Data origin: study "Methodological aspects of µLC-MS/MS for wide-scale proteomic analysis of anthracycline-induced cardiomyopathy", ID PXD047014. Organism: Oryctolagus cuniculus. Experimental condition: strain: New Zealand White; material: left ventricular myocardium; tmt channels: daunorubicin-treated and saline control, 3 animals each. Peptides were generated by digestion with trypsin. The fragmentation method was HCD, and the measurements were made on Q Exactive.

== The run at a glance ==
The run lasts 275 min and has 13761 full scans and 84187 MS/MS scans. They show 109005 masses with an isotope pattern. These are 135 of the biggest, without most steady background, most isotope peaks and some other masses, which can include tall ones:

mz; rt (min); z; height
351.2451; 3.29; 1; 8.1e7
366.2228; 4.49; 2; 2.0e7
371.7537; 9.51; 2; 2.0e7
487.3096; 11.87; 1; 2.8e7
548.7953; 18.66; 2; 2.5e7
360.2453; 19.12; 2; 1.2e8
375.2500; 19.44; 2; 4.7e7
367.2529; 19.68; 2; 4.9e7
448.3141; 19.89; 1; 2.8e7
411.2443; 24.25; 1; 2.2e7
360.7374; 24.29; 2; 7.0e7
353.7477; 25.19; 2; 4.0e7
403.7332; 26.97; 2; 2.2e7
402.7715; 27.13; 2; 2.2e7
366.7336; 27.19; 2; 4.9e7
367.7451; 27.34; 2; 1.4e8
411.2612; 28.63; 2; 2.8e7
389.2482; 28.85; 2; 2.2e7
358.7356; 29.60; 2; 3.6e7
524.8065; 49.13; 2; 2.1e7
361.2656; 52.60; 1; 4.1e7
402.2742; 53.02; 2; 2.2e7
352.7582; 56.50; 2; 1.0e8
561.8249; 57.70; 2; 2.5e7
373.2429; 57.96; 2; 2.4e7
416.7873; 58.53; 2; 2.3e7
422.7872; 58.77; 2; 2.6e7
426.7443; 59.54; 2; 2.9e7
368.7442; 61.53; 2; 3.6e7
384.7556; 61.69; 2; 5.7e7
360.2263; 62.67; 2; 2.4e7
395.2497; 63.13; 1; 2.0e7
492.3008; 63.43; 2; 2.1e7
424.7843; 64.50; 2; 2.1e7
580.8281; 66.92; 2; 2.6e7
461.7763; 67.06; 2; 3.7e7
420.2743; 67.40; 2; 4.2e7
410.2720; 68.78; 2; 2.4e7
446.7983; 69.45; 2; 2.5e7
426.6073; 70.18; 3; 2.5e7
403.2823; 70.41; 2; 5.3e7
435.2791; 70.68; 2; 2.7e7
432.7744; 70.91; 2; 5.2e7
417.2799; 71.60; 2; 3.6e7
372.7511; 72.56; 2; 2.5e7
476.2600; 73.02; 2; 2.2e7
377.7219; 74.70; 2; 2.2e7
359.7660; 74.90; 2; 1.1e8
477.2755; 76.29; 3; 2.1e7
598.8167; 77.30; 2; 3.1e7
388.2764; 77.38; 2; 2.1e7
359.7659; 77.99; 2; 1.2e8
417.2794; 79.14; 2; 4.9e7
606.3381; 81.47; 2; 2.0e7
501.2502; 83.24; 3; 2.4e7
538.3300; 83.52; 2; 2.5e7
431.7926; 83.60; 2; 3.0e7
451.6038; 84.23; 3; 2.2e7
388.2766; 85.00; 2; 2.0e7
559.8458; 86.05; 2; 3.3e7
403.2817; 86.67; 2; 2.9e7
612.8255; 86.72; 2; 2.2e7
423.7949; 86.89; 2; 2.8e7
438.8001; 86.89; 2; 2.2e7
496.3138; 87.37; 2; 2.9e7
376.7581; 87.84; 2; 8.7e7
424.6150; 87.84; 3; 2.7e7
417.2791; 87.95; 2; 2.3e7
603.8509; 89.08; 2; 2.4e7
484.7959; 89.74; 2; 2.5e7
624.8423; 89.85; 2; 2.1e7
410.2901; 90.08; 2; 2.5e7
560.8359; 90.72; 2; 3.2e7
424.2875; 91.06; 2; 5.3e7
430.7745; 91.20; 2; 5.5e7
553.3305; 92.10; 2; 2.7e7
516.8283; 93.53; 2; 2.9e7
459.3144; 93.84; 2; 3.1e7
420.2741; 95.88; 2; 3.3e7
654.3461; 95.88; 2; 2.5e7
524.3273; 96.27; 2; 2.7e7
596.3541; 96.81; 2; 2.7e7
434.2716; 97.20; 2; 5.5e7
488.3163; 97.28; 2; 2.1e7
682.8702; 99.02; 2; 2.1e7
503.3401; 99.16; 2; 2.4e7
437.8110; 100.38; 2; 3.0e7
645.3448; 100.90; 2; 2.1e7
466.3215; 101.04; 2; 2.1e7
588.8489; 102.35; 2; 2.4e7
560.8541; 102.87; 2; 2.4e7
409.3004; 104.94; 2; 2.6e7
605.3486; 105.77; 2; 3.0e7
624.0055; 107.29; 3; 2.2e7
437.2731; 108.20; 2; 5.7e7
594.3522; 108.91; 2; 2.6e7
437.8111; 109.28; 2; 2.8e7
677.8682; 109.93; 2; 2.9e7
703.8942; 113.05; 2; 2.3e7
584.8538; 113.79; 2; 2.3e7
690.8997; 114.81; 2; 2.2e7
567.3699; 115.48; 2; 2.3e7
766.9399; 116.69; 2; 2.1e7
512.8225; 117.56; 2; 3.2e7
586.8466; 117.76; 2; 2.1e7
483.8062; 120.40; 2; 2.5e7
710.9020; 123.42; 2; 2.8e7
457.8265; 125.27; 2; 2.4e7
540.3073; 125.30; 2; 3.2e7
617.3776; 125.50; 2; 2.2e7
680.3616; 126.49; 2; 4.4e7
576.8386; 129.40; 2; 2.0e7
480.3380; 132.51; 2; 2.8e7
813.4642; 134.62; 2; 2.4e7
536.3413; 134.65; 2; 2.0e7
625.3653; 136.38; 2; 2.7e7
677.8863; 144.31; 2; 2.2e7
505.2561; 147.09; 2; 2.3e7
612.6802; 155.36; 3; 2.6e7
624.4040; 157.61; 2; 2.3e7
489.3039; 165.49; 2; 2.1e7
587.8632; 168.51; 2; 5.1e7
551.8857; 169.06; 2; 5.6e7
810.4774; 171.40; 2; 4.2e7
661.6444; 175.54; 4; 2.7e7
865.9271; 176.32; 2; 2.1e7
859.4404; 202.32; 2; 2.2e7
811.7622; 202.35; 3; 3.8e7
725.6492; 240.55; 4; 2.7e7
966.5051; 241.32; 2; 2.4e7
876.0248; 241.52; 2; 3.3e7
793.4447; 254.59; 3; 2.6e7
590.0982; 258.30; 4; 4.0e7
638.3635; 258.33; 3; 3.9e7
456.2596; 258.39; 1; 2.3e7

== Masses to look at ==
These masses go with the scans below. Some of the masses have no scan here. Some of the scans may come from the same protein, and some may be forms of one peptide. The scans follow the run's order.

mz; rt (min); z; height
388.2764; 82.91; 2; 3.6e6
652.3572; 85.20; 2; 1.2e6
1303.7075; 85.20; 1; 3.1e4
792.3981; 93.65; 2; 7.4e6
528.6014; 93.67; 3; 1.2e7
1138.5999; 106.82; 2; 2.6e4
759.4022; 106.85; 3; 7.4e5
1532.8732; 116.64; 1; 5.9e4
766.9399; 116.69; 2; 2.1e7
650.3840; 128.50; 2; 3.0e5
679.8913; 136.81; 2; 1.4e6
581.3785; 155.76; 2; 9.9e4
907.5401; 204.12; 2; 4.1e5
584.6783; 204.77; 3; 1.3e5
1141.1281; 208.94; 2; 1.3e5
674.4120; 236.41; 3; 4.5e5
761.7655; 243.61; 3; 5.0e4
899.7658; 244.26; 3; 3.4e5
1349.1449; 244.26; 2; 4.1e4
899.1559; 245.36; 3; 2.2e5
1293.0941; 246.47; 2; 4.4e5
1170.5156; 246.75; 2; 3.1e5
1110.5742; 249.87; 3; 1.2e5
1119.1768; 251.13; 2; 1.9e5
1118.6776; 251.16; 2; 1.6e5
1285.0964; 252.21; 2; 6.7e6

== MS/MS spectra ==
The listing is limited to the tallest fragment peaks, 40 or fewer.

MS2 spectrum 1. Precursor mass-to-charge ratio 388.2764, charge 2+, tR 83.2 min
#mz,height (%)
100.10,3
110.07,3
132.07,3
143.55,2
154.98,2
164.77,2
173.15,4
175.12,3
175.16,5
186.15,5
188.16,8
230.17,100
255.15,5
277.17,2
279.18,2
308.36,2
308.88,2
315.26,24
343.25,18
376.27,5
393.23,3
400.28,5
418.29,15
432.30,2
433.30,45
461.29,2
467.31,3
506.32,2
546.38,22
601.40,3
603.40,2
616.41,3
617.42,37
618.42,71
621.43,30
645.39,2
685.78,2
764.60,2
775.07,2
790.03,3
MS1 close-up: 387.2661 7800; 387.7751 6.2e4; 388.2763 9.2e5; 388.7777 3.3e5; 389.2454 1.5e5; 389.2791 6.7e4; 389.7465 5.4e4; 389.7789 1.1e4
Top candidate: unknown

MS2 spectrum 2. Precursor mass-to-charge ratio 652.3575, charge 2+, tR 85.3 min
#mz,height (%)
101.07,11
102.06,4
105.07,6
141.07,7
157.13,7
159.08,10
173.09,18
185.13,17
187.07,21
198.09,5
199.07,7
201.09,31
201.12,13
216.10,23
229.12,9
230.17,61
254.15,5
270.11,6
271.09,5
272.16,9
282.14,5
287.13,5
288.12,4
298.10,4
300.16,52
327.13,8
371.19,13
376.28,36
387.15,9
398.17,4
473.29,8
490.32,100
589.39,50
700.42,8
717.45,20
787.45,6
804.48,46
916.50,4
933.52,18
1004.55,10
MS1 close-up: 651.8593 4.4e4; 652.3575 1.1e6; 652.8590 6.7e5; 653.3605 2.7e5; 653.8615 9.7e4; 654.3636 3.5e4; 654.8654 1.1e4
Top candidate: ADIAESQVNK(tmt)
Chance of being right: 99%
Other contenders: none close
From: Myosin-7 (MYH7, G1TW48) (or a close relative)
Annotated peaks:
| m/z | ion |
|---|---|
| 101.07 | immonium Q |
| 102.06 | immonium E |
| 157.13 | int. IA-28 |
| 159.08 | a_2 |
| 173.09 | int. AE-28 |
| 185.13 | int. IA |
| 187.07 | b_2 |
| 198.09 | int. SQ-18 |
| 201.09 | int. AE |
| 201.12 | int. DI-28 |
| 216.10 | int. SQ |
| 229.12 | int. DI |
| 230.17 | cleaved tag |
| 270.11 | int. AES-18 |
| 272.16 | a_3 |
| 282.14 | b_3-18 |
| 288.12 | int. AES |
| 300.16 | b_3 |
| 371.19 | b_4 |
| 376.28 | y_1 |
| 473.29 | y_2-17 |
| 490.32 | y_2 |
| 589.39 | y_3 |
| 700.42 | y_4-17 |
| 717.45 | y_4 |
| 787.45 | y_5-17 |
| 804.48 | y_5 |
| 916.50 | y_6-17 |
| 933.52 | y_6 |
| 1004.55 | y_7 |

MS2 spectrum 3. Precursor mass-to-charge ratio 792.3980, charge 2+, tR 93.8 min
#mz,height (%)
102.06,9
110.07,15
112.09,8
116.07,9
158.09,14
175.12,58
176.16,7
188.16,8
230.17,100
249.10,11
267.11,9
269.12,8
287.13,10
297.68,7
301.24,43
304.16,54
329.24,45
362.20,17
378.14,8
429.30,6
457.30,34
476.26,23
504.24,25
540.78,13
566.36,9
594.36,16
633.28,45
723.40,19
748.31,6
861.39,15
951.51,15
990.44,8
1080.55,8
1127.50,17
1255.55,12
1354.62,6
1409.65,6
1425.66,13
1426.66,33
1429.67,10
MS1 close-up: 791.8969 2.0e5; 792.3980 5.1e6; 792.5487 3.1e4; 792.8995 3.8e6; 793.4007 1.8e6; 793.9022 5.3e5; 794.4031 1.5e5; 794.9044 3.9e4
Top candidate: (tmt)-VQHELDEAEER
Chance of being right: 99%
Other contenders: none close
From: Myosin-7 (MYH7, G1TW48)
Annotated peaks:
| m/z | ion |
|---|---|
| 102.06 | immonium E |
| 110.07 | immonium H |
| 112.09 | immonium R-17 |
| 158.09 | y_1-17 |
| 175.12 | y_1 |
| 230.17 | cleaved tag |
| 249.10 | int. HE-18 |
| 267.11 | int. HE |
| 287.13 | y_2-17 |
| 301.24 | a_1 |
| 304.16 | y_2 |
| 329.24 | b_1 |
| 429.30 | a_2 |
| 457.30 | b_2 |
| 476.26 | b_6^2+ |
| 504.24 | y_4 |
| 540.78 | b_7^2+ |
| 566.36 | a_3 |
| 594.36 | b_3 |
| 633.28 | y_5 |
| 723.40 | b_4 |
| 748.31 | y_6 |
| 861.39 | y_7 |
| 951.51 | b_6 |
| 990.44 | y_8 |
| 1080.55 | b_7 |
| 1127.50 | y_9 |
| 1255.55 | y_10 |

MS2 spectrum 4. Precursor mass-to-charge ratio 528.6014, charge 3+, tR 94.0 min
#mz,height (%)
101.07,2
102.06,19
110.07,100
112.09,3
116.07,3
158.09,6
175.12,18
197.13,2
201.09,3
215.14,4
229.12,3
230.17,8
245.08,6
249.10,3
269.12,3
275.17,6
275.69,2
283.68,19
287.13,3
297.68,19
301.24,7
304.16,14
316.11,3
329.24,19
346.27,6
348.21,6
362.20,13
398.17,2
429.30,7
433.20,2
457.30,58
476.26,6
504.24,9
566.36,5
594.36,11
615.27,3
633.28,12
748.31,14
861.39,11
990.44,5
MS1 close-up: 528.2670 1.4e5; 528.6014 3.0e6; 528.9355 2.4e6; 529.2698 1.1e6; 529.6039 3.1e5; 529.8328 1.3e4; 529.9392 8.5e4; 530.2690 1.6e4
The same neutral mass as scan 3, in a different charge state and at about the same time. Shared peaks include scan 3's b_6^2+, y_1, y_2, y_4, y_5, y_6, y_7 and y_8.
Top candidate: (tmt)-VQHELDEAEER
Chance of being right: 99%
Other contenders: none close
From: Myosin-7 (MYH7, G1TW48)
Annotated peaks:
| m/z | ion |
|---|---|
| 101.07 | immonium Q |
| 102.06 | immonium E |
| 110.07 | immonium H |
| 112.09 | immonium R-17 |
| 158.09 | y_1-17 |
| 175.12 | y_1 |
| 201.09 | int. EA |
| 229.12 | int. LD |
| 230.17 | cleaved tag |
| 245.08 | int. DE |
| 287.13 | y_2-17 |
| 297.68 | b_3^2+ |
| 301.24 | a_1 |
| 304.16 | y_2 |
| 316.11 | int. DEA |
| 329.24 | b_1 |
| 362.20 | b_4^2+ |
| 429.30 | a_2 |
| 433.20 | y_3 |
| 457.30 | b_2 |
| 476.26 | b_6^2+ |
| 504.24 | y_4 |
| 566.36 | a_3 |
| 594.36 | b_3 |
| 615.27 | y_5-18 |
| 633.28 | y_5 |
| 748.31 | y_6 |
| 861.39 | y_7 |
| 990.44 | y_8 |

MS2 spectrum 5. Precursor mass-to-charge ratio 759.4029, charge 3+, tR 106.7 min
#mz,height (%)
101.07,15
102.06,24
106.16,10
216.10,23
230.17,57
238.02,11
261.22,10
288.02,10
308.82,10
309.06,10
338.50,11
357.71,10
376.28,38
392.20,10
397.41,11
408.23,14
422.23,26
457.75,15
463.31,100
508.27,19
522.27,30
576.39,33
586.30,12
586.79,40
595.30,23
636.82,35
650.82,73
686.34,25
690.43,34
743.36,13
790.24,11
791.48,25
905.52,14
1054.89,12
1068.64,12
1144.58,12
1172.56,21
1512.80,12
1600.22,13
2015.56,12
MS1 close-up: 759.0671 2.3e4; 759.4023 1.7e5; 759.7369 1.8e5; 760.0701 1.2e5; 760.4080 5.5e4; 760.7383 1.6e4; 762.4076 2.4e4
Top candidate: (tmt)-RQAEEAEEQANTNLSK(tmt)
Chance of being right: 99%
Other contenders: none close
From: Myosin-7 (MYH7, G1TW48)
Annotated peaks:
| m/z | ion |
|---|---|
| 101.07 | immonium Q |
| 102.06 | immonium E |
| 216.10 | int. NT |
| 230.17 | cleaved tag |
| 357.71 | b_4^2+ |
| 376.28 | y_1 |
| 422.23 | b_5^2+ |
| 457.75 | b_6^2+ |
| 463.31 | y_2 |
| 522.27 | b_7^2+ |
| 576.39 | y_3 |
| 586.79 | b_8^2+ |
| 650.82 | b_9^2+ |
| 686.34 | b_10^2+ |
| 690.43 | y_4 |
| 743.36 | b_11^2+ |
| 791.48 | y_5 |
| 905.52 | y_6 |
| 1144.58 | a_8 |
| 1172.56 | b_8 |

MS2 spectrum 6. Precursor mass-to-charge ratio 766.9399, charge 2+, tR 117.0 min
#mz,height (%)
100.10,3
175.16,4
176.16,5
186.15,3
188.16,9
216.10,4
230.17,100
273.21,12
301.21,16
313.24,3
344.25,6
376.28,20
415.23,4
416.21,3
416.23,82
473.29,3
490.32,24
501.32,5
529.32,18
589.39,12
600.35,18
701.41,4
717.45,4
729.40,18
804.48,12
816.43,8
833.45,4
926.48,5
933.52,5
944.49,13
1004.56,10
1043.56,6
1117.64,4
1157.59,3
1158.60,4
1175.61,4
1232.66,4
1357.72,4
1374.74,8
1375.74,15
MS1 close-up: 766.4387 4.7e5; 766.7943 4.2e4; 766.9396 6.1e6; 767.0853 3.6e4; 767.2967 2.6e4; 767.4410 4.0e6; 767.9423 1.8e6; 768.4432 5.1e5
Compared with scan 2, this peptide measures about 229.16 Da heavier. Recurring here: scan 2's y_1, y_2, y_3, y_4, y_5, y_6 and y_7. Shifted by that mass: scan 2's b_2 to 416.23, b_3 to 529.32, b_4 to 600.35.
Top candidate: (tmt)-ADIAESQVNK(tmt)
Chance of being right: 99%
Other contenders: none close
From: Myosin-7 (MYH7, G1TW48) (or a close relative)
Annotated peaks:
| m/z | ion |
|---|---|
| 216.10 | int. SQ |
| 230.17 | cleaved tag |
| 273.21 | a_1 |
| 301.21 | b_1 |
| 376.28 | y_1 |
| 416.23 | b_2 |
| 473.29 | y_2-17 |
| 490.32 | y_2 |
| 501.32 | a_3 |
| 529.32 | b_3 |
| 589.39 | y_3 |
| 600.35 | b_4 |
| 701.41 | a_5 |
| 717.45 | y_4 |
| 729.40 | b_5 |
| 804.48 | y_5 |
| 816.43 | b_6 |
| 926.48 | b_7-18 |
| 933.52 | y_6 |
| 944.49 | b_7 |
| 1004.56 | y_7 |
| 1043.56 | b_8 |
| 1117.64 | y_8 |
| 1157.59 | b_9 |
| 1232.66 | y_9 |

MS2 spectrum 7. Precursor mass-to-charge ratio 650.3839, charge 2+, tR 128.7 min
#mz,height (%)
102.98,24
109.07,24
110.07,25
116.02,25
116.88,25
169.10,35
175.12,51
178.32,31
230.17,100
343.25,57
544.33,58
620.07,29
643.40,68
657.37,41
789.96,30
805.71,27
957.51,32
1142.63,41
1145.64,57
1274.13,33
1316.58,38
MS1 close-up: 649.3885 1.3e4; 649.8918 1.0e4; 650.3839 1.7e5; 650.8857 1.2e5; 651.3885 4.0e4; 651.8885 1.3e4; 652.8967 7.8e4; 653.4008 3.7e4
Top candidate: (tmt)-ISNVPAISNR
Chance of being right: 90%
Other contenders: none close
From: Proline and arginine rich end leucine rich repeat protein (PRELP, G1SXR1)
Annotated peaks:
| m/z | ion |
|---|---|
| 175.12 | y_1 |
| 230.17 | cleaved tag |
| 343.25 | b_1 |
| 544.33 | b_3 |
| 643.40 | b_4 |
| 657.37 | y_6 |
| 957.51 | y_9 |

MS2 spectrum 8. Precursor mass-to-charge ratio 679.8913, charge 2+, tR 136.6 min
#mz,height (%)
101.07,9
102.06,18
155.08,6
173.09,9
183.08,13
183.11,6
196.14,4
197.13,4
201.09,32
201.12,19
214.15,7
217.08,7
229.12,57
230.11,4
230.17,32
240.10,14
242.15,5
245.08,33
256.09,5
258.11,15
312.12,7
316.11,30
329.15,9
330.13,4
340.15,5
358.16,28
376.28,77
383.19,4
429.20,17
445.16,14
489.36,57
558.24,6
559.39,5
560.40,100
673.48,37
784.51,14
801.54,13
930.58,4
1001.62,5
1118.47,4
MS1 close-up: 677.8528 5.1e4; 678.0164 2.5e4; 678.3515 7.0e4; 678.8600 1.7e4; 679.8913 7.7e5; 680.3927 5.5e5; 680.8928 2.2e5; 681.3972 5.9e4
Top candidate: LDEAEQLALK(tmt)
Chance of being right: 50%
Other contenders: LDEAEQIALK(tmt) (50%)
From: Myosin-7 (MYH7, G1TW48) (or a close relative)
Annotated peaks (top candidate):
| m/z | ion |
|---|---|
| 101.07 | immonium Q |
| 102.06 | immonium E |
| 173.09 | int. EA-28 |
| 183.08 | int. EA-18 |
| 201.09 | int. EA |
| 201.12 | a_2 |
| 214.15 | int. QL-28 |
| 217.08 | int. DE-28 |
| 229.12 | b_2 |
| 230.11 | int. EQ-28 |
| 230.17 | cleaved tag |
| 240.10 | int. EQ-18 |
| 242.15 | int. QL |
| 245.08 | int. DE |
| 258.11 | int. EQ |
| 312.12 | int. EAE-18 |
| 316.11 | int. DEA |
| 329.15 | int. AEQ |
| 330.13 | int. EAE |
| 340.15 | b_3-18 |
| 358.16 | b_3 |
| 376.28 | y_1 |
| 429.20 | b_4 |
| 445.16 | int. DEAE |
| 489.36 | y_2 |
| 558.24 | b_5 |
| 560.40 | y_3 |
| 673.48 | y_4 |
| 784.51 | y_5-17 |
| 801.54 | y_5 |
| 930.58 | y_6 |
| 1001.62 | y_7 |

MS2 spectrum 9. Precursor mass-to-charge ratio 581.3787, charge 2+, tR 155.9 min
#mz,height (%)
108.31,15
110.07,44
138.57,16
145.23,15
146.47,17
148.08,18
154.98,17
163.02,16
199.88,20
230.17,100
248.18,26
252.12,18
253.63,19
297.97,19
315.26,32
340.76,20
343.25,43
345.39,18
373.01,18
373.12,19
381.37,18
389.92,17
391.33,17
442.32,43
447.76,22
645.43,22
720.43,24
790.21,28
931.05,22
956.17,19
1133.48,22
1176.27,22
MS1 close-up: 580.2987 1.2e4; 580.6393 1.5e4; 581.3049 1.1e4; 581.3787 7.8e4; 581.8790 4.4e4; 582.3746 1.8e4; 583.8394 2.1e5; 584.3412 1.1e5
Top candidate: unknown

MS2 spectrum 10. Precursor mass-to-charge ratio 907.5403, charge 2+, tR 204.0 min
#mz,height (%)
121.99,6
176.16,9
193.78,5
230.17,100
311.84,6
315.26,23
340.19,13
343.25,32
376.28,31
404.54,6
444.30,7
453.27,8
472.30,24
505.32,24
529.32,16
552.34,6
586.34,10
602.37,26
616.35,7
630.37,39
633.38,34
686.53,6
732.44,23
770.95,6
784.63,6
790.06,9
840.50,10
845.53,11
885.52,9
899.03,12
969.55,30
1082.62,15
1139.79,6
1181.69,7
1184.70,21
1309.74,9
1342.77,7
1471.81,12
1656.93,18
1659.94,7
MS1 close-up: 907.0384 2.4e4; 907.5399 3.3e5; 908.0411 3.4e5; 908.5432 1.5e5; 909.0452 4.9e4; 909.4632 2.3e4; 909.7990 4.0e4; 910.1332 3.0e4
Top candidate: (tmt)-IEGTPLEIVQEK(tmt)
Chance of being right: 99%
Other contenders: none close
From: NADH dehydrogenase [ubiquinone] 1 beta subcomplex subunit 3 (NDUFB3, G1T0J4)
Annotated peaks:
| m/z | ion |
|---|---|
| 230.17 | cleaved tag |
| 315.26 | a_1 |
| 340.19 | int. PLE |
| 343.25 | b_1 |
| 376.28 | y_1 |
| 444.30 | a_2 |
| 453.27 | int. PLEI |
| 472.30 | b_2 |
| 505.32 | y_2 |
| 529.32 | b_3 |
| 552.34 | int. PLEIV |
| 602.37 | a_4 |
| 616.35 | y_3-17 |
| 630.37 | b_4 |
| 633.38 | y_3 |
| 732.44 | y_4 |
| 840.50 | b_6 |
| 845.53 | y_5 |
| 899.03 | precursor-17^2+ |
| 969.55 | b_7 |
| 1082.62 | b_8 |
| 1181.69 | b_9 |
| 1184.70 | y_8 |
| 1309.74 | b_10 |
| 1342.77 | y_10 |
| 1471.81 | y_11 |

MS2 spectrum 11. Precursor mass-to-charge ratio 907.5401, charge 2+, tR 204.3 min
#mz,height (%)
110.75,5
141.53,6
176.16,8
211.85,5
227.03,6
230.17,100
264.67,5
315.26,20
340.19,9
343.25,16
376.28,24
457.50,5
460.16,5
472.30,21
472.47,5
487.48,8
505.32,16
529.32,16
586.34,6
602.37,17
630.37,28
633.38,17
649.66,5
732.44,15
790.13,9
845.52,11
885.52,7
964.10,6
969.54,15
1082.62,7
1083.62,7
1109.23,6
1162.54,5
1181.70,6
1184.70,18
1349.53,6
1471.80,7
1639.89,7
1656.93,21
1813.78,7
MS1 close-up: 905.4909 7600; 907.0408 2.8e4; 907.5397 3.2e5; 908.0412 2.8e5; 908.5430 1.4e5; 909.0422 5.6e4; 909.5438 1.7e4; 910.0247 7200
Same precursor as scan 10 and at about the same time. Recurring here: scan 10's b_8, b_9, y_1, y_2, y_3, y_4, y_5 and y_8.
Top candidate: (tmt)-IEGTPLEIVQEK(tmt)
Chance of being right: 99%
Other contenders: none close
From: NADH dehydrogenase [ubiquinone] 1 beta subcomplex subunit 3 (NDUFB3, G1T0J4)
Annotated peaks:
| m/z | ion |
|---|---|
| 230.17 | cleaved tag |
| 315.26 | a_1 |
| 340.19 | int. PLE |
| 343.25 | b_1 |
| 376.28 | y_1 |
| 472.30 | b_2 |
| 505.32 | y_2 |
| 529.32 | b_3 |
| 602.37 | a_4 |
| 630.37 | b_4 |
| 633.38 | y_3 |
| 732.44 | y_4 |
| 845.52 | y_5 |
| 969.54 | b_7 |
| 1082.62 | b_8 |
| 1083.62 | b_8 iso1 |
| 1181.70 | b_9 |
| 1184.70 | y_8 |

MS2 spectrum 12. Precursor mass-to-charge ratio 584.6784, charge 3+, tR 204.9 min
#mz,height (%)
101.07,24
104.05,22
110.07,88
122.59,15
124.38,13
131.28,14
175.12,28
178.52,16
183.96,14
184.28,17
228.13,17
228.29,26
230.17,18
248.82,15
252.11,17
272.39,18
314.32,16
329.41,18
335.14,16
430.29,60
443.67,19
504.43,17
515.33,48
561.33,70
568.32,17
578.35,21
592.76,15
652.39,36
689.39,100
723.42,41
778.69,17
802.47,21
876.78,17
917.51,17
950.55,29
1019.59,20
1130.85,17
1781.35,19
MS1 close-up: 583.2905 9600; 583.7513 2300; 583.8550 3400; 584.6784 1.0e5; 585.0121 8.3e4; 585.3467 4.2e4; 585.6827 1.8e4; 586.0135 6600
Top candidate: (tmt)-SLMQLNLAHNILR
Chance of being right: 99%
Other contenders: none close
From: Proline and arginine rich end leucine rich repeat protein (PRELP, G1SXR1)
Annotated peaks:
| m/z | ion |
|---|---|
| 101.07 | immonium Q |
| 104.05 | immonium M |
| 110.07 | immonium H |
| 175.12 | y_1 |
| 228.13 | int. LN |
| 230.17 | cleaved tag |
| 252.11 | int. HN |
| 430.29 | b_2 |
| 515.33 | y_4 |
| 561.33 | b_3 |
| 652.39 | y_5 |
| 689.39 | b_4 |
| 723.42 | y_6 |
| 802.47 | b_5 |
| 950.55 | y_8 |

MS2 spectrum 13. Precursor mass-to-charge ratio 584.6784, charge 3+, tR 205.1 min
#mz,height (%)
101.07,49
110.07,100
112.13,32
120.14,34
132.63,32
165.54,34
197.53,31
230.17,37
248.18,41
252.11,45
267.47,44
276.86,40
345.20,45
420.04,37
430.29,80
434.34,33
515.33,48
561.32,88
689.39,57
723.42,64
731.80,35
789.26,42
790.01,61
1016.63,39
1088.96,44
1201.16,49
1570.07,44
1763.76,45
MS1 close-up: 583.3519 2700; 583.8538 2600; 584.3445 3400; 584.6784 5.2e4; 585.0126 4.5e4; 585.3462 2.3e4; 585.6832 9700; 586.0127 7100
Same precursor as scan 12 and at about the same time. Recurring here: scan 12's b_2, b_3, b_4, y_4 and y_6.
Top candidate: (tmt)-SLMQLNLAHNILR
Chance of being right: 90%
Other contenders: none close
From: Proline and arginine rich end leucine rich repeat protein (PRELP, G1SXR1)
Annotated peaks:
| m/z | ion |
|---|---|
| 101.07 | immonium Q |
| 110.07 | immonium H |
| 230.17 | cleaved tag |
| 430.29 | b_2 |
| 515.33 | y_4 |
| 561.32 | b_3 |
| 689.39 | b_4 |
| 723.42 | y_6 |

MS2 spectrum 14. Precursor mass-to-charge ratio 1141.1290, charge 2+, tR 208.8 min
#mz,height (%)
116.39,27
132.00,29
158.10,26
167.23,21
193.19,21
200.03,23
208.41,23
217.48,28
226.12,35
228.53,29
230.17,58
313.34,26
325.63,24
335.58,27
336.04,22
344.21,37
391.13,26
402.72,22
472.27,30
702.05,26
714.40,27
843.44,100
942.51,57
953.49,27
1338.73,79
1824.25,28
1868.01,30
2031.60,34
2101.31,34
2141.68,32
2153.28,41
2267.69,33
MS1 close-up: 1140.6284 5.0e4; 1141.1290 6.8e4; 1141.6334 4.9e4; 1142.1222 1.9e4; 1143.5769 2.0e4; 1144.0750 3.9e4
Top candidate: (tmt)-NQLEEVPSALPQSLEQLR at M+1
Chance of being right: 90%
Other contenders: none close
From: Proline and arginine rich end leucine rich repeat protein (PRELP, G1SXR1)
Annotated peaks:
| m/z | ion |
|---|---|
| 230.17 | cleaved tag |
| 344.21 | b_1 |
| 472.27 | b_2 |
| 714.40 | b_4 |
| 843.44 | b_5 |
| 942.51 | b_6 |
| 953.49 | y_8-17 |
| 1338.73 | y_12 |

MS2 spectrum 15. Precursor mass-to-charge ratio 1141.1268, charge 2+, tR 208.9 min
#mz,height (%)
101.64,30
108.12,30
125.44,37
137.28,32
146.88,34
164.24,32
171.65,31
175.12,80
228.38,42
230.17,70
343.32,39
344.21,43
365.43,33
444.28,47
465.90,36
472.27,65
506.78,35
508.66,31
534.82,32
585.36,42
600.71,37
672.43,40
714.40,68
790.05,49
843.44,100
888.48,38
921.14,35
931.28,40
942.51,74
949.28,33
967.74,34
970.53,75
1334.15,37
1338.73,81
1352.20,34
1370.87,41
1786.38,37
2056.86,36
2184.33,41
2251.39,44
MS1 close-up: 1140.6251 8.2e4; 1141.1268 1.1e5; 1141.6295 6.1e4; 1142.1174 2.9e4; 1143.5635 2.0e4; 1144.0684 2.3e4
Top candidate: (tmt)-NQLEEVPSALPQSLEQLR at M+1
Chance of being right: 90%
Other contenders: none close
From: Proline and arginine rich end leucine rich repeat protein (PRELP, G1SXR1)
Annotated peaks:
| m/z | ion |
|---|---|
| 175.12 | y_1 |
| 230.17 | cleaved tag |
| 344.21 | b_1 |
| 444.28 | a_2 |
| 472.27 | b_2 |
| 585.36 | b_3 |
| 714.40 | b_4 |
| 843.44 | b_5 |
| 942.51 | b_6 |
| 970.53 | y_8 |
| 1338.73 | y_12 |

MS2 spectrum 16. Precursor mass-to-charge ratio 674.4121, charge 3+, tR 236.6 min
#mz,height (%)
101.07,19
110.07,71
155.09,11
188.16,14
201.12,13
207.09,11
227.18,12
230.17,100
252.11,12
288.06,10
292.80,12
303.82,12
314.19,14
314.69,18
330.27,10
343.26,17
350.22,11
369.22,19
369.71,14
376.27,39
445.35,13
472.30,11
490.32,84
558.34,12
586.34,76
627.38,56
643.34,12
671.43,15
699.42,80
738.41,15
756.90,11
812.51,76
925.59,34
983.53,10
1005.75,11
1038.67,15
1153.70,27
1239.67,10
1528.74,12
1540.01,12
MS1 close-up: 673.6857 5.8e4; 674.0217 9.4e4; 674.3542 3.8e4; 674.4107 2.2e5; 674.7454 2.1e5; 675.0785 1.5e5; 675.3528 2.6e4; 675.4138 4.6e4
Top candidate: (tmt)-LENLLLLDLQHNK(tmt)
Chance of being right: 99%
Other contenders: none close
From: Proline and arginine rich end leucine rich repeat protein (PRELP, G1SXR1)
Annotated peaks:
| m/z | ion |
|---|---|
| 101.07 | immonium Q |
| 110.07 | immonium H |
| 227.18 | int. LL |
| 230.17 | cleaved tag |
| 252.11 | int. HN |
| 314.19 | y_3^2+ |
| 343.26 | b_1 |
| 369.71 | y_4-17^2+ |
| 376.27 | y_1 |
| 472.30 | b_2 |
| 490.32 | y_2 |
| 558.34 | a_3 |
| 586.34 | b_3 |
| 627.38 | y_3 |
| 671.43 | a_4 |
| 699.42 | b_4 |
| 738.41 | y_4-17 |
| 812.51 | b_5 |
| 925.59 | b_6 |
| 1038.67 | b_7 |
| 1153.70 | b_8 |

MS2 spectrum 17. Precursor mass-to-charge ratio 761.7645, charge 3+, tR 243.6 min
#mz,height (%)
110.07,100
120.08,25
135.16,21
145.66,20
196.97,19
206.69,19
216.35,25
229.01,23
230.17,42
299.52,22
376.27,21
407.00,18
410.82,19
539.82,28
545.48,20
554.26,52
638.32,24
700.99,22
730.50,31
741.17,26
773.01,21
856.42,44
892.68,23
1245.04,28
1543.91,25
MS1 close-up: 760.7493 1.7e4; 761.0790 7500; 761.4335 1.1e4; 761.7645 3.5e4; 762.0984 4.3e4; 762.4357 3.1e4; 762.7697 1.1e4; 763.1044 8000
Top candidate: (tmt)-YMGGFAHNVSFIGALLK(tmt)
Chance of being right: 90%
Other contenders: none close
From: NADH dehydrogenase [ubiquinone] 1 beta subcomplex subunit 3 (NDUFB3, G1T0J4)
Annotated peaks:
| m/z | ion |
|---|---|
| 110.07 | immonium H |
| 120.08 | immonium F |
| 230.17 | cleaved tag |
| 376.27 | y_1 |
| 554.26 | b_8^2+ |
| 638.32 | b_4 |
| 730.50 | y_5 |
| 856.42 | b_6 |

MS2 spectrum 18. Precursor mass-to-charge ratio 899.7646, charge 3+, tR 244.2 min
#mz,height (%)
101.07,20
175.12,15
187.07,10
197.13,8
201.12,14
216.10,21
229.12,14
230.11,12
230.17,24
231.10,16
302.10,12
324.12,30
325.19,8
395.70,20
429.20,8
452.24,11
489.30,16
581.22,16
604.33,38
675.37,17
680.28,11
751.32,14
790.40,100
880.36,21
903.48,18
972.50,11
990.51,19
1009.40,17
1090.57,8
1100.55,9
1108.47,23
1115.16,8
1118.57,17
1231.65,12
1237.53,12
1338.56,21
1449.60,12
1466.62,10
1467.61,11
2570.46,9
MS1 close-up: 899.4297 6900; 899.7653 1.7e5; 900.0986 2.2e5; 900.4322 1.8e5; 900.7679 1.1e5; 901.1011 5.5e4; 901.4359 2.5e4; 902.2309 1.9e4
Top candidate: K(tmt)MDADLSQLQTEVEEAVQEC(mmts)R
Chance of being right: 99%
Other contenders: none close
From: Myosin-7 (MYH7, G1TW48)
Annotated peaks:
| m/z | ion |
|---|---|
| 101.07 | immonium Q |
| 175.12 | y_1 |
| 187.07 | int. DA |
| 201.12 | int. LS |
| 216.10 | int. SQ |
| 229.12 | int. DL |
| 230.11 | int. QT |
| 230.17 | cleaved tag |
| 231.10 | int. TE |
| 302.10 | int. DAD |
| 324.12 | y_2 |
| 395.70 | b_5^2+ |
| 429.20 | int. VEEA |
| 452.24 | b_6^2+ |
| 489.30 | b_2 |
| 581.22 | y_4 |
| 604.33 | b_3 |
| 675.37 | b_4 |
| 680.28 | y_5 |
| 751.32 | y_6 |
| 790.40 | b_5 |
| 880.36 | y_7 |
| 903.48 | b_6 |
| 972.50 | b_7-18 |
| 990.51 | b_7 |
| 1009.40 | y_8 |
| 1090.57 | a_8 |
| 1100.55 | b_8-18 |
| 1108.47 | y_9 |
| 1118.57 | b_8 |
| 1231.65 | b_9 |
| 1237.53 | y_10 |
| 1338.56 | y_11 |
| 1449.60 | y_12-17 |
| 1466.62 | y_12 |
| 1467.61 | y_12 iso1 |

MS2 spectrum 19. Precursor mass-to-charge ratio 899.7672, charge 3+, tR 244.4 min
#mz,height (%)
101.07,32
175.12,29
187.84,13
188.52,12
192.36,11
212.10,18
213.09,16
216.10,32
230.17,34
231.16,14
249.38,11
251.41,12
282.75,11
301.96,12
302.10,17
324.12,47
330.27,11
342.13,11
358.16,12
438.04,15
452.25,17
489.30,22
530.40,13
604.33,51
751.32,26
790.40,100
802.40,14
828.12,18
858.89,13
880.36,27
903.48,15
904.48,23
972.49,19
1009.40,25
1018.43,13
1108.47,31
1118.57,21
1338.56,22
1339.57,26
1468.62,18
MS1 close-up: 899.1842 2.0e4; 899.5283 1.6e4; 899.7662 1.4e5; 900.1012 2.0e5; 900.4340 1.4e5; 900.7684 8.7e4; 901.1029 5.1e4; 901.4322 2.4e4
The same precursor as scan 18 and at about the same time. Recurring here: that scan's b_8, y_1, y_2, y_6, y_7, y_8, y_9 and y_11.
Top candidate: K(tmt)MDADLSQLQTEVEEAVQEC(mmts)R
Chance of being right: 98%
Other contenders: none close
From: Myosin-7 (MYH7, G1TW48)
Annotated peaks:
| m/z | ion |
|---|---|
| 101.07 | immonium Q |
| 175.12 | y_1 |
| 216.10 | int. SQ |
| 230.17 | cleaved tag |
| 302.10 | int. DAD |
| 324.12 | y_2 |
| 330.27 | a_1 |
| 358.16 | int. EVE |
| 452.25 | b_6^2+ |
| 489.30 | b_2 |
| 604.33 | b_3 |
| 751.32 | y_6 |
| 790.40 | b_5 |
| 880.36 | y_7 |
| 903.48 | b_6 |
| 972.49 | b_7-18 |
| 1009.40 | y_8 |
| 1108.47 | y_9 |
| 1118.57 | b_8 |
| 1338.56 | y_11 |

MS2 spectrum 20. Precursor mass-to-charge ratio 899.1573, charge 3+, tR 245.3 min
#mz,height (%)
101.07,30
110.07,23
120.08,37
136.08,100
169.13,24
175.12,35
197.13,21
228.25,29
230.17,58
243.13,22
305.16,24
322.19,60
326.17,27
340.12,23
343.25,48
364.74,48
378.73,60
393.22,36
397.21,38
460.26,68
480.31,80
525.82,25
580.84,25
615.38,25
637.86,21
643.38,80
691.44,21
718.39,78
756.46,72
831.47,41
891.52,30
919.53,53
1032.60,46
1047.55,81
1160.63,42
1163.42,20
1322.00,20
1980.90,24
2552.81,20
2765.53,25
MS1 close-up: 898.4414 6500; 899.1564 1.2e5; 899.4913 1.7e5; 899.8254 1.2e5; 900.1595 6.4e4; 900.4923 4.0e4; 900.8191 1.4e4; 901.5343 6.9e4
Top candidate: (tmt)-IHYLYLQNNFISELPVEAFR
Chance of being right: 99%
Other contenders: none close
From: Proline and arginine rich end leucine rich repeat protein (PRELP, G1SXR1)
Annotated peaks:
| m/z | ion |
|---|---|
| 101.07 | immonium Q |
| 110.07 | immonium H |
| 120.08 | immonium F |
| 136.08 | immonium Y |
| 169.13 | int. PV-28 |
| 175.12 | y_1 |
| 197.13 | int. PV |
| 230.17 | cleaved tag |
| 243.13 | int. EL |
| 305.16 | y_2-17 |
| 322.19 | y_2 |
| 326.17 | int. PVE |
| 343.25 | b_1 |
| 378.73 | b_4^2+ |
| 393.22 | y_3 |
| 397.21 | int. PVEA |
| 460.26 | b_5^2+ |
| 480.31 | b_2 |
| 580.84 | b_7^2+ |
| 615.38 | a_3 |
| 637.86 | b_8^2+ |
| 643.38 | b_3 |
| 718.39 | y_6 |
| 756.46 | b_4 |
| 831.47 | y_7 |
| 919.53 | b_5 |
| 1032.60 | b_6 |
| 1047.55 | y_9 |
| 1160.63 | y_10 |

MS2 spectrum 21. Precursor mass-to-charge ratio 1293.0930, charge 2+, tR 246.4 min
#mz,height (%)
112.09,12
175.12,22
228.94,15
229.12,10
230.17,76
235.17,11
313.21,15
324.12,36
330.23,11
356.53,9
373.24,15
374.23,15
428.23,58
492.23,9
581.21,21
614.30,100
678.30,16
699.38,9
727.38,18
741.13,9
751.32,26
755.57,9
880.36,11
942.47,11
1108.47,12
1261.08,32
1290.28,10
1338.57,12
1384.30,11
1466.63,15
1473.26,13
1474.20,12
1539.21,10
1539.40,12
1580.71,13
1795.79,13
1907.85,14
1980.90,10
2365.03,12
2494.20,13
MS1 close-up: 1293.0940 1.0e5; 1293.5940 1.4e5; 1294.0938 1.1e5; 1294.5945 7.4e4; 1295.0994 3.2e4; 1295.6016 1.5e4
Compared with scan 18, the neutral mass is about 112.10 Da lighter. Shared peaks include that scan's y_1, y_2, y_4, y_6, y_7, y_9, y_11 and y_12. Moved by the same mass: scan 18's b_3 to 492.23 (b_2 here), b_5 to 678.30 (b_4 here).
Top candidate: (tmt)-M(ox)DADLSQLQTEVEEAVQEC(mmts)R
Chance of being right: 99%
Other contenders: none close
From: Myosin-7 (MYH7, G1TW48)
Annotated peaks:
| m/z | ion |
|---|---|
| 112.09 | immonium R-17 |
| 175.12 | y_1 |
| 230.17 | cleaved tag |
| 324.12 | y_2 |
| 428.23 | b_2-64 |
| 492.23 | b_2 |
| 581.21 | y_4 |
| 614.30 | b_4-64 |
| 678.30 | b_4 |
| 727.38 | b_5-64 |
| 751.32 | y_6 |
| 880.36 | y_7 |
| 942.47 | b_7-64 |
| 1108.47 | y_9 |
| 1261.08 | precursor-64^2+ |
| 1338.57 | y_11 |
| 1466.63 | y_12 |

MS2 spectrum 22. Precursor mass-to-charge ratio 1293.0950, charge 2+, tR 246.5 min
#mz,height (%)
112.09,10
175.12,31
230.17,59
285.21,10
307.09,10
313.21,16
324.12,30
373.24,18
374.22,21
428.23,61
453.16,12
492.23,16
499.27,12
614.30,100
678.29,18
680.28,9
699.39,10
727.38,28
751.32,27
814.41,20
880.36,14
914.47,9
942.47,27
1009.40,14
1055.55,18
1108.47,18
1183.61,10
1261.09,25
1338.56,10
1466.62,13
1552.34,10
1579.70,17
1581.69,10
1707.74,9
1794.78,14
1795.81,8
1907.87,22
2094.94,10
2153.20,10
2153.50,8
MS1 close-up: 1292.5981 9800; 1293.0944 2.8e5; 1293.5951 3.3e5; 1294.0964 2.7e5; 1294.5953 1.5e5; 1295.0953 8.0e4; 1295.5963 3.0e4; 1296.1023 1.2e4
The same precursor as scan 21 and at about the same time. Recurring here: scan 21's b_4, y_1, y_2, y_6, y_7, y_9, y_11 and y_12.
Top candidate: (tmt)-M(ox)DADLSQLQTEVEEAVQEC(mmts)R
Chance of being right: 99%
Other contenders: none close
From: Myosin-7 (MYH7, G1TW48)
Annotated peaks:
| m/z | ion |
|---|---|
| 112.09 | immonium R-17 |
| 175.12 | y_1 |
| 230.17 | cleaved tag |
| 307.09 | y_2-17 |
| 324.12 | y_2 |
| 428.23 | b_2-64 |
| 453.16 | y_3 |
| 492.23 | b_2 |
| 499.27 | b_3-64 |
| 614.30 | b_4-64 |
| 678.29 | b_4 |
| 680.28 | y_5 |
| 727.38 | b_5-64 |
| 751.32 | y_6 |
| 814.41 | b_6-64 |
| 880.36 | y_7 |
| 942.47 | b_7-64 |
| 1009.40 | y_8 |
| 1055.55 | b_8-64 |
| 1108.47 | y_9 |
| 1183.61 | b_9-64 |
| 1261.09 | precursor-64^2+ |
| 1338.56 | y_11 |
| 1466.62 | y_12 |
| 1579.70 | y_13 |
| 1707.74 | y_14 |
| 1794.78 | y_15 |
| 1907.87 | y_16 |

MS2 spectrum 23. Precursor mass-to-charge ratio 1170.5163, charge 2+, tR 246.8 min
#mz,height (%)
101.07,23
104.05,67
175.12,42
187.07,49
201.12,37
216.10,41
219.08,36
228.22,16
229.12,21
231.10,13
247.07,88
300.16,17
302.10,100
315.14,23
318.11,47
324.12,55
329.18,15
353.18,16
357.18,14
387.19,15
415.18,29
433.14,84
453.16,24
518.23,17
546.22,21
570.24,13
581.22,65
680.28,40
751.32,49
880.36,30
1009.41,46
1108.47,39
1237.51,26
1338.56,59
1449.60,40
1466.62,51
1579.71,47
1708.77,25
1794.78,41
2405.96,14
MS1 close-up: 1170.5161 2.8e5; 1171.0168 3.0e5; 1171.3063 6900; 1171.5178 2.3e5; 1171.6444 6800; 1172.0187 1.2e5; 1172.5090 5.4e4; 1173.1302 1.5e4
Against scan 21, the neutral mass is about 245.15 Da lighter. Recurring here: that scan's y_1, y_2, y_4, y_6, y_7, y_9, y_11 and y_12. Moved by the same mass: scan 21's b_2 to 247.07, b_4 to 433.14.
Top candidate: MDADLSQLQTEVEEAVQEC(mmts)R
Chance of being right: 99%
Other contenders: none close
From: Myosin-7 (MYH7, G1TW48)
Annotated peaks:
| m/z | ion |
|---|---|
| 101.07 | immonium Q |
| 104.05 | immonium M |
| 175.12 | y_1 |
| 187.07 | int. DA |
| 201.12 | int. LS |
| 216.10 | int. SQ |
| 219.08 | a_2 |
| 229.12 | int. DL |
| 231.10 | int. TE |
| 247.07 | b_2 |
| 300.16 | int. ADL |
| 302.10 | int. DAD |
| 318.11 | b_3 |
| 324.12 | y_2 |
| 329.18 | int. LSQ |
| 357.18 | int. VQE |
| 387.19 | int. ADLS |
| 415.18 | int. DADL |
| 433.14 | b_4 |
| 453.16 | y_3 |
| 518.23 | a_5 |
| 546.22 | b_5 |
| 581.22 | y_4 |
| 680.28 | y_5 |
| 751.32 | y_6 |
| 880.36 | y_7 |
| 1009.41 | y_8 |
| 1108.47 | y_9 |
| 1237.51 | y_10 |
| 1338.56 | y_11 |
| 1449.60 | y_12-17 |
| 1466.62 | y_12 |
| 1579.71 | y_13 |
| 1794.78 | y_15 |

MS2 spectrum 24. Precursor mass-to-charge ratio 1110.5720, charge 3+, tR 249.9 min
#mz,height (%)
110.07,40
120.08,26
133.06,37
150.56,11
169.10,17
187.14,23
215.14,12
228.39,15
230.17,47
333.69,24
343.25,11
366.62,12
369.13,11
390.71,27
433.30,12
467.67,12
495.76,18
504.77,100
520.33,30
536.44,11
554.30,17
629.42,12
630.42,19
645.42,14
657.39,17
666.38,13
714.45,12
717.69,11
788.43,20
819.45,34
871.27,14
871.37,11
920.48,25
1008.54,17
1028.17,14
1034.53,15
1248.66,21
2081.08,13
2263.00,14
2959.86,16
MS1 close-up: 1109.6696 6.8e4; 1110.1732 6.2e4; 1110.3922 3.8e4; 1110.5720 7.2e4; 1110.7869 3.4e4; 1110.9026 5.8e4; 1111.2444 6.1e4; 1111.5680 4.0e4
Top candidate: (tmt)-VDEFVTNTLSFDQINEAFELMHSGK(tmt)
Chance of being right: 90%
Other contenders: none close
From: Alcohol dehydrogenase class-3 (ADH5, A0A5F9CY33)
Annotated peaks:
| m/z | ion |
|---|---|
| 110.07 | immonium H |
| 120.08 | immonium F |
| 230.17 | cleaved tag |
| 433.30 | y_2 |
| 520.33 | y_3 |
| 657.39 | y_4 |
| 788.43 | y_5 |
| 819.45 | b_5 |
| 920.48 | b_6 |
| 1034.53 | b_7 |
| 1248.66 | b_9 |

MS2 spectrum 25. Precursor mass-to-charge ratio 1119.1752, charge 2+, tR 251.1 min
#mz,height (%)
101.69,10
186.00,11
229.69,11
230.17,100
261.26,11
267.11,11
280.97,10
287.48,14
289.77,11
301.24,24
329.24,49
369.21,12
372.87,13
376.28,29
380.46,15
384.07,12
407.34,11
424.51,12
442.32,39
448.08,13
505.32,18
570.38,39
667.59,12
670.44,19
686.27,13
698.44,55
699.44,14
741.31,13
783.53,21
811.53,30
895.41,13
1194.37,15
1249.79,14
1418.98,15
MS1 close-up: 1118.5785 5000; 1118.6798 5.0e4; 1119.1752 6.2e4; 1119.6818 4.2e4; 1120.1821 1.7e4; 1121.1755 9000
Top candidate: (tmt)-VLQQLPSLAYLYLEK(tmt) at M+1
Chance of being right: 99%
Other contenders: none close
From: Proline and arginine rich end leucine rich repeat protein (PRELP, G1SXR1)
Annotated peaks:
| m/z | ion |
|---|---|
| 230.17 | cleaved tag |
| 301.24 | a_1 |
| 329.24 | b_1 |
| 369.21 | int. PSLA |
| 376.28 | y_1 |
| 442.32 | b_2 |
| 505.32 | y_2 |
| 570.38 | b_3 |
| 670.44 | a_4 |
| 698.44 | b_4 |
| 783.53 | a_5 |
| 811.53 | b_5 |

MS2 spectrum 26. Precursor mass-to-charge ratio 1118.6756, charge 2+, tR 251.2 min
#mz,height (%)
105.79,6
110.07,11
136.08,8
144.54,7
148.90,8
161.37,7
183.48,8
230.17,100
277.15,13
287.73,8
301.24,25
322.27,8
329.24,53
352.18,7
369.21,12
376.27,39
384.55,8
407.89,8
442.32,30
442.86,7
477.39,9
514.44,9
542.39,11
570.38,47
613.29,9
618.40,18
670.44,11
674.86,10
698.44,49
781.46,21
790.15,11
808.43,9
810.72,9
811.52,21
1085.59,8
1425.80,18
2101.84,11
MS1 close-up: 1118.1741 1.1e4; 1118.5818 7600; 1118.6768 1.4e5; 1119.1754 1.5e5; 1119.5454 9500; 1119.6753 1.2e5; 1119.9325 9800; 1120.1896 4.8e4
Top candidate: (tmt)-VLQQLPSLAYLYLEK(tmt)
Chance of being right: 99%
Other contenders: none close
From: Proline and arginine rich end leucine rich repeat protein (PRELP, G1SXR1)
Annotated peaks:
| m/z | ion |
|---|---|
| 136.08 | immonium Y |
| 230.17 | cleaved tag |
| 277.15 | int. YL |
| 301.24 | a_1 |
| 329.24 | b_1 |
| 369.21 | int. PSLA |
| 376.27 | y_1 |
| 442.32 | b_2 |
| 542.39 | a_3 |
| 570.38 | b_3 |
| 618.40 | y_3 |
| 670.44 | a_4 |
| 698.44 | b_4 |
| 781.46 | y_4 |
| 811.52 | b_5 |
| 1425.80 | y_10 |

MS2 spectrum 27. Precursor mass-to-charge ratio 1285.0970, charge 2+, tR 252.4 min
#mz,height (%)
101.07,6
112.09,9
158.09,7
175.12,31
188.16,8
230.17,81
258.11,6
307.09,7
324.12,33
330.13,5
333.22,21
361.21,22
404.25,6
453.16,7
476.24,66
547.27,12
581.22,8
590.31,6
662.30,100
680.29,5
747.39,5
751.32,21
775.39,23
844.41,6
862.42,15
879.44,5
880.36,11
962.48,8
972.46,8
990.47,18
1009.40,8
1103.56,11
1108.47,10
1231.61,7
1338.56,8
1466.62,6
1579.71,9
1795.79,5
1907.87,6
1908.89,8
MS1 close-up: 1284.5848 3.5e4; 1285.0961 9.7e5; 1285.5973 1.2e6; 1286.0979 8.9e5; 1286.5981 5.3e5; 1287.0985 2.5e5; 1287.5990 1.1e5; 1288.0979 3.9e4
Against scan 23, the neutral mass is about 229.16 Da heavier. Recurring here: scan 23's y_5, y_6, y_7, y_8, y_9, y_11, y_12 and y_13. Moved by the same mass: that scan's b_2 to 476.24, b_3 to 547.27, b_4 to 662.30, b_5 to 775.39.
Top candidate: (tmt)-MDADLSQLQTEVEEAVQEC(mmts)R
Chance of being right: 99%
Other contenders: none close
From: Myosin-7 (MYH7, G1TW48)
Annotated peaks:
| m/z | ion |
|---|---|
| 101.07 | immonium Q |
| 112.09 | immonium R-17 |
| 158.09 | y_1-17 |
| 175.12 | y_1 |
| 230.17 | cleaved tag |
| 258.11 | int. QE |
| 307.09 | y_2-17 |
| 324.12 | y_2 |
| 330.13 | int. EEA |
| 333.22 | a_1 |
| 361.21 | b_1 |
| 453.16 | y_3 |
| 476.24 | b_2 |
| 547.27 | b_3 |
| 581.22 | y_4 |
| 662.30 | b_4 |
| 680.29 | y_5 |
| 747.39 | a_5 |
| 751.32 | y_6 |
| 775.39 | b_5 |
| 844.41 | b_6-18 |
| 862.42 | b_6 |
| 880.36 | y_7 |
| 962.48 | a_7 |
| 972.46 | b_7-18 |
| 990.47 | b_7 |
| 1009.40 | y_8 |
| 1103.56 | b_8 |
| 1108.47 | y_9 |
| 1231.61 | b_9 |
| 1338.56 | y_11 |
| 1466.62 | y_12 |
| 1579.71 | y_13 |
| 1907.87 | y_16 |

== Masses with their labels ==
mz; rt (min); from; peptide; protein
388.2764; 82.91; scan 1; unknown; -
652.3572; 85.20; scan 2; ADIAESQVNK(tmt); MYH7 (or a close relative)
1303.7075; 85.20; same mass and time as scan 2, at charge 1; ADIAESQVNK(tmt); MYH7 (or a close relative)
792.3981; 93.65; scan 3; (tmt)-VQHELDEAEER; MYH7
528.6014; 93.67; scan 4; (tmt)-VQHELDEAEER; MYH7
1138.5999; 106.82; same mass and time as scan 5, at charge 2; (tmt)-RQAEEAEEQANTNLSK(tmt); MYH7
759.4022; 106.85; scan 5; (tmt)-RQAEEAEEQANTNLSK(tmt); MYH7
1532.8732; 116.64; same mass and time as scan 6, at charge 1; (tmt)-ADIAESQVNK(tmt); MYH7 (or a close relative)
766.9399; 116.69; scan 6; (tmt)-ADIAESQVNK(tmt); MYH7 (or a close relative)
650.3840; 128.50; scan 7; (tmt)-ISNVPAISNR; PRELP
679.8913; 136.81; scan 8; LDEAEQLALK(tmt) (I or L uncertain); MYH7 (or a close relative)
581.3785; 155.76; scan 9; unknown; -
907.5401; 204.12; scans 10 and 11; (tmt)-IEGTPLEIVQEK(tmt); NDUFB3
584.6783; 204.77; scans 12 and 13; (tmt)-SLMQLNLAHNILR; PRELP
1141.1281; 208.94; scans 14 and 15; (tmt)-NQLEEVPSALPQSLEQLR at M+1; PRELP
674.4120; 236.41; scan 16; (tmt)-LENLLLLDLQHNK(tmt); PRELP
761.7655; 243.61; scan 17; (tmt)-YMGGFAHNVSFIGALLK(tmt); NDUFB3
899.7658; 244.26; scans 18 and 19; K(tmt)MDADLSQLQTEVEEAVQEC(mmts)R; MYH7
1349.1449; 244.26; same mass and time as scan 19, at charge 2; K(tmt)MDADLSQLQTEVEEAVQEC(mmts)R; MYH7
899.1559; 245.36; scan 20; (tmt)-IHYLYLQNNFISELPVEAFR; PRELP
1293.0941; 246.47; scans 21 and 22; (tmt)-M(ox)DADLSQLQTEVEEAVQEC(mmts)R; MYH7
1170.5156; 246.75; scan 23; MDADLSQLQTEVEEAVQEC(mmts)R; MYH7
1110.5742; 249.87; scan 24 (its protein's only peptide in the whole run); (tmt)-VDEFVTNTLSFDQINEAFELMHSGK(tmt); ADH5 (rests on one peptide)
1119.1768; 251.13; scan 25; (tmt)-VLQQLPSLAYLYLEK(tmt) at M+1; PRELP
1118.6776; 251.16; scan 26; (tmt)-VLQQLPSLAYLYLEK(tmt); PRELP
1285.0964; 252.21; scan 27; (tmt)-MDADLSQLQTEVEEAVQEC(mmts)R; MYH7

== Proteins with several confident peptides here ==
- Scans 2, 3, 4, 5, 6, 8, 18, 19, 21, 22, 23 and 27: 6 peptides of Myosin-7 (MYH7, G1TW48). These scans cover residues 1729-1749, 1797-1806, 1880-1895 and 1899-1919 of its 1935 residues. 2 of the peptides could also come from a close relative.
- Scans 7, 12, 13, 14, 15, 16, 20, 25 and 26: 6 peptides of Proline and arginine rich end leucine rich repeat protein (PRELP, G1SXR1). These scans cover residues 102-121, 143-175, 192-204, 220-232 and 301-310 of its 380 residues.
- Scans 10, 11 and 17: 2 peptides of NADH dehydrogenase [ubiquinone] 1 beta subcomplex subunit 3 (NDUFB3, G1T0J4). These scans cover residues 28-39 and 57-73 of its 102 residues.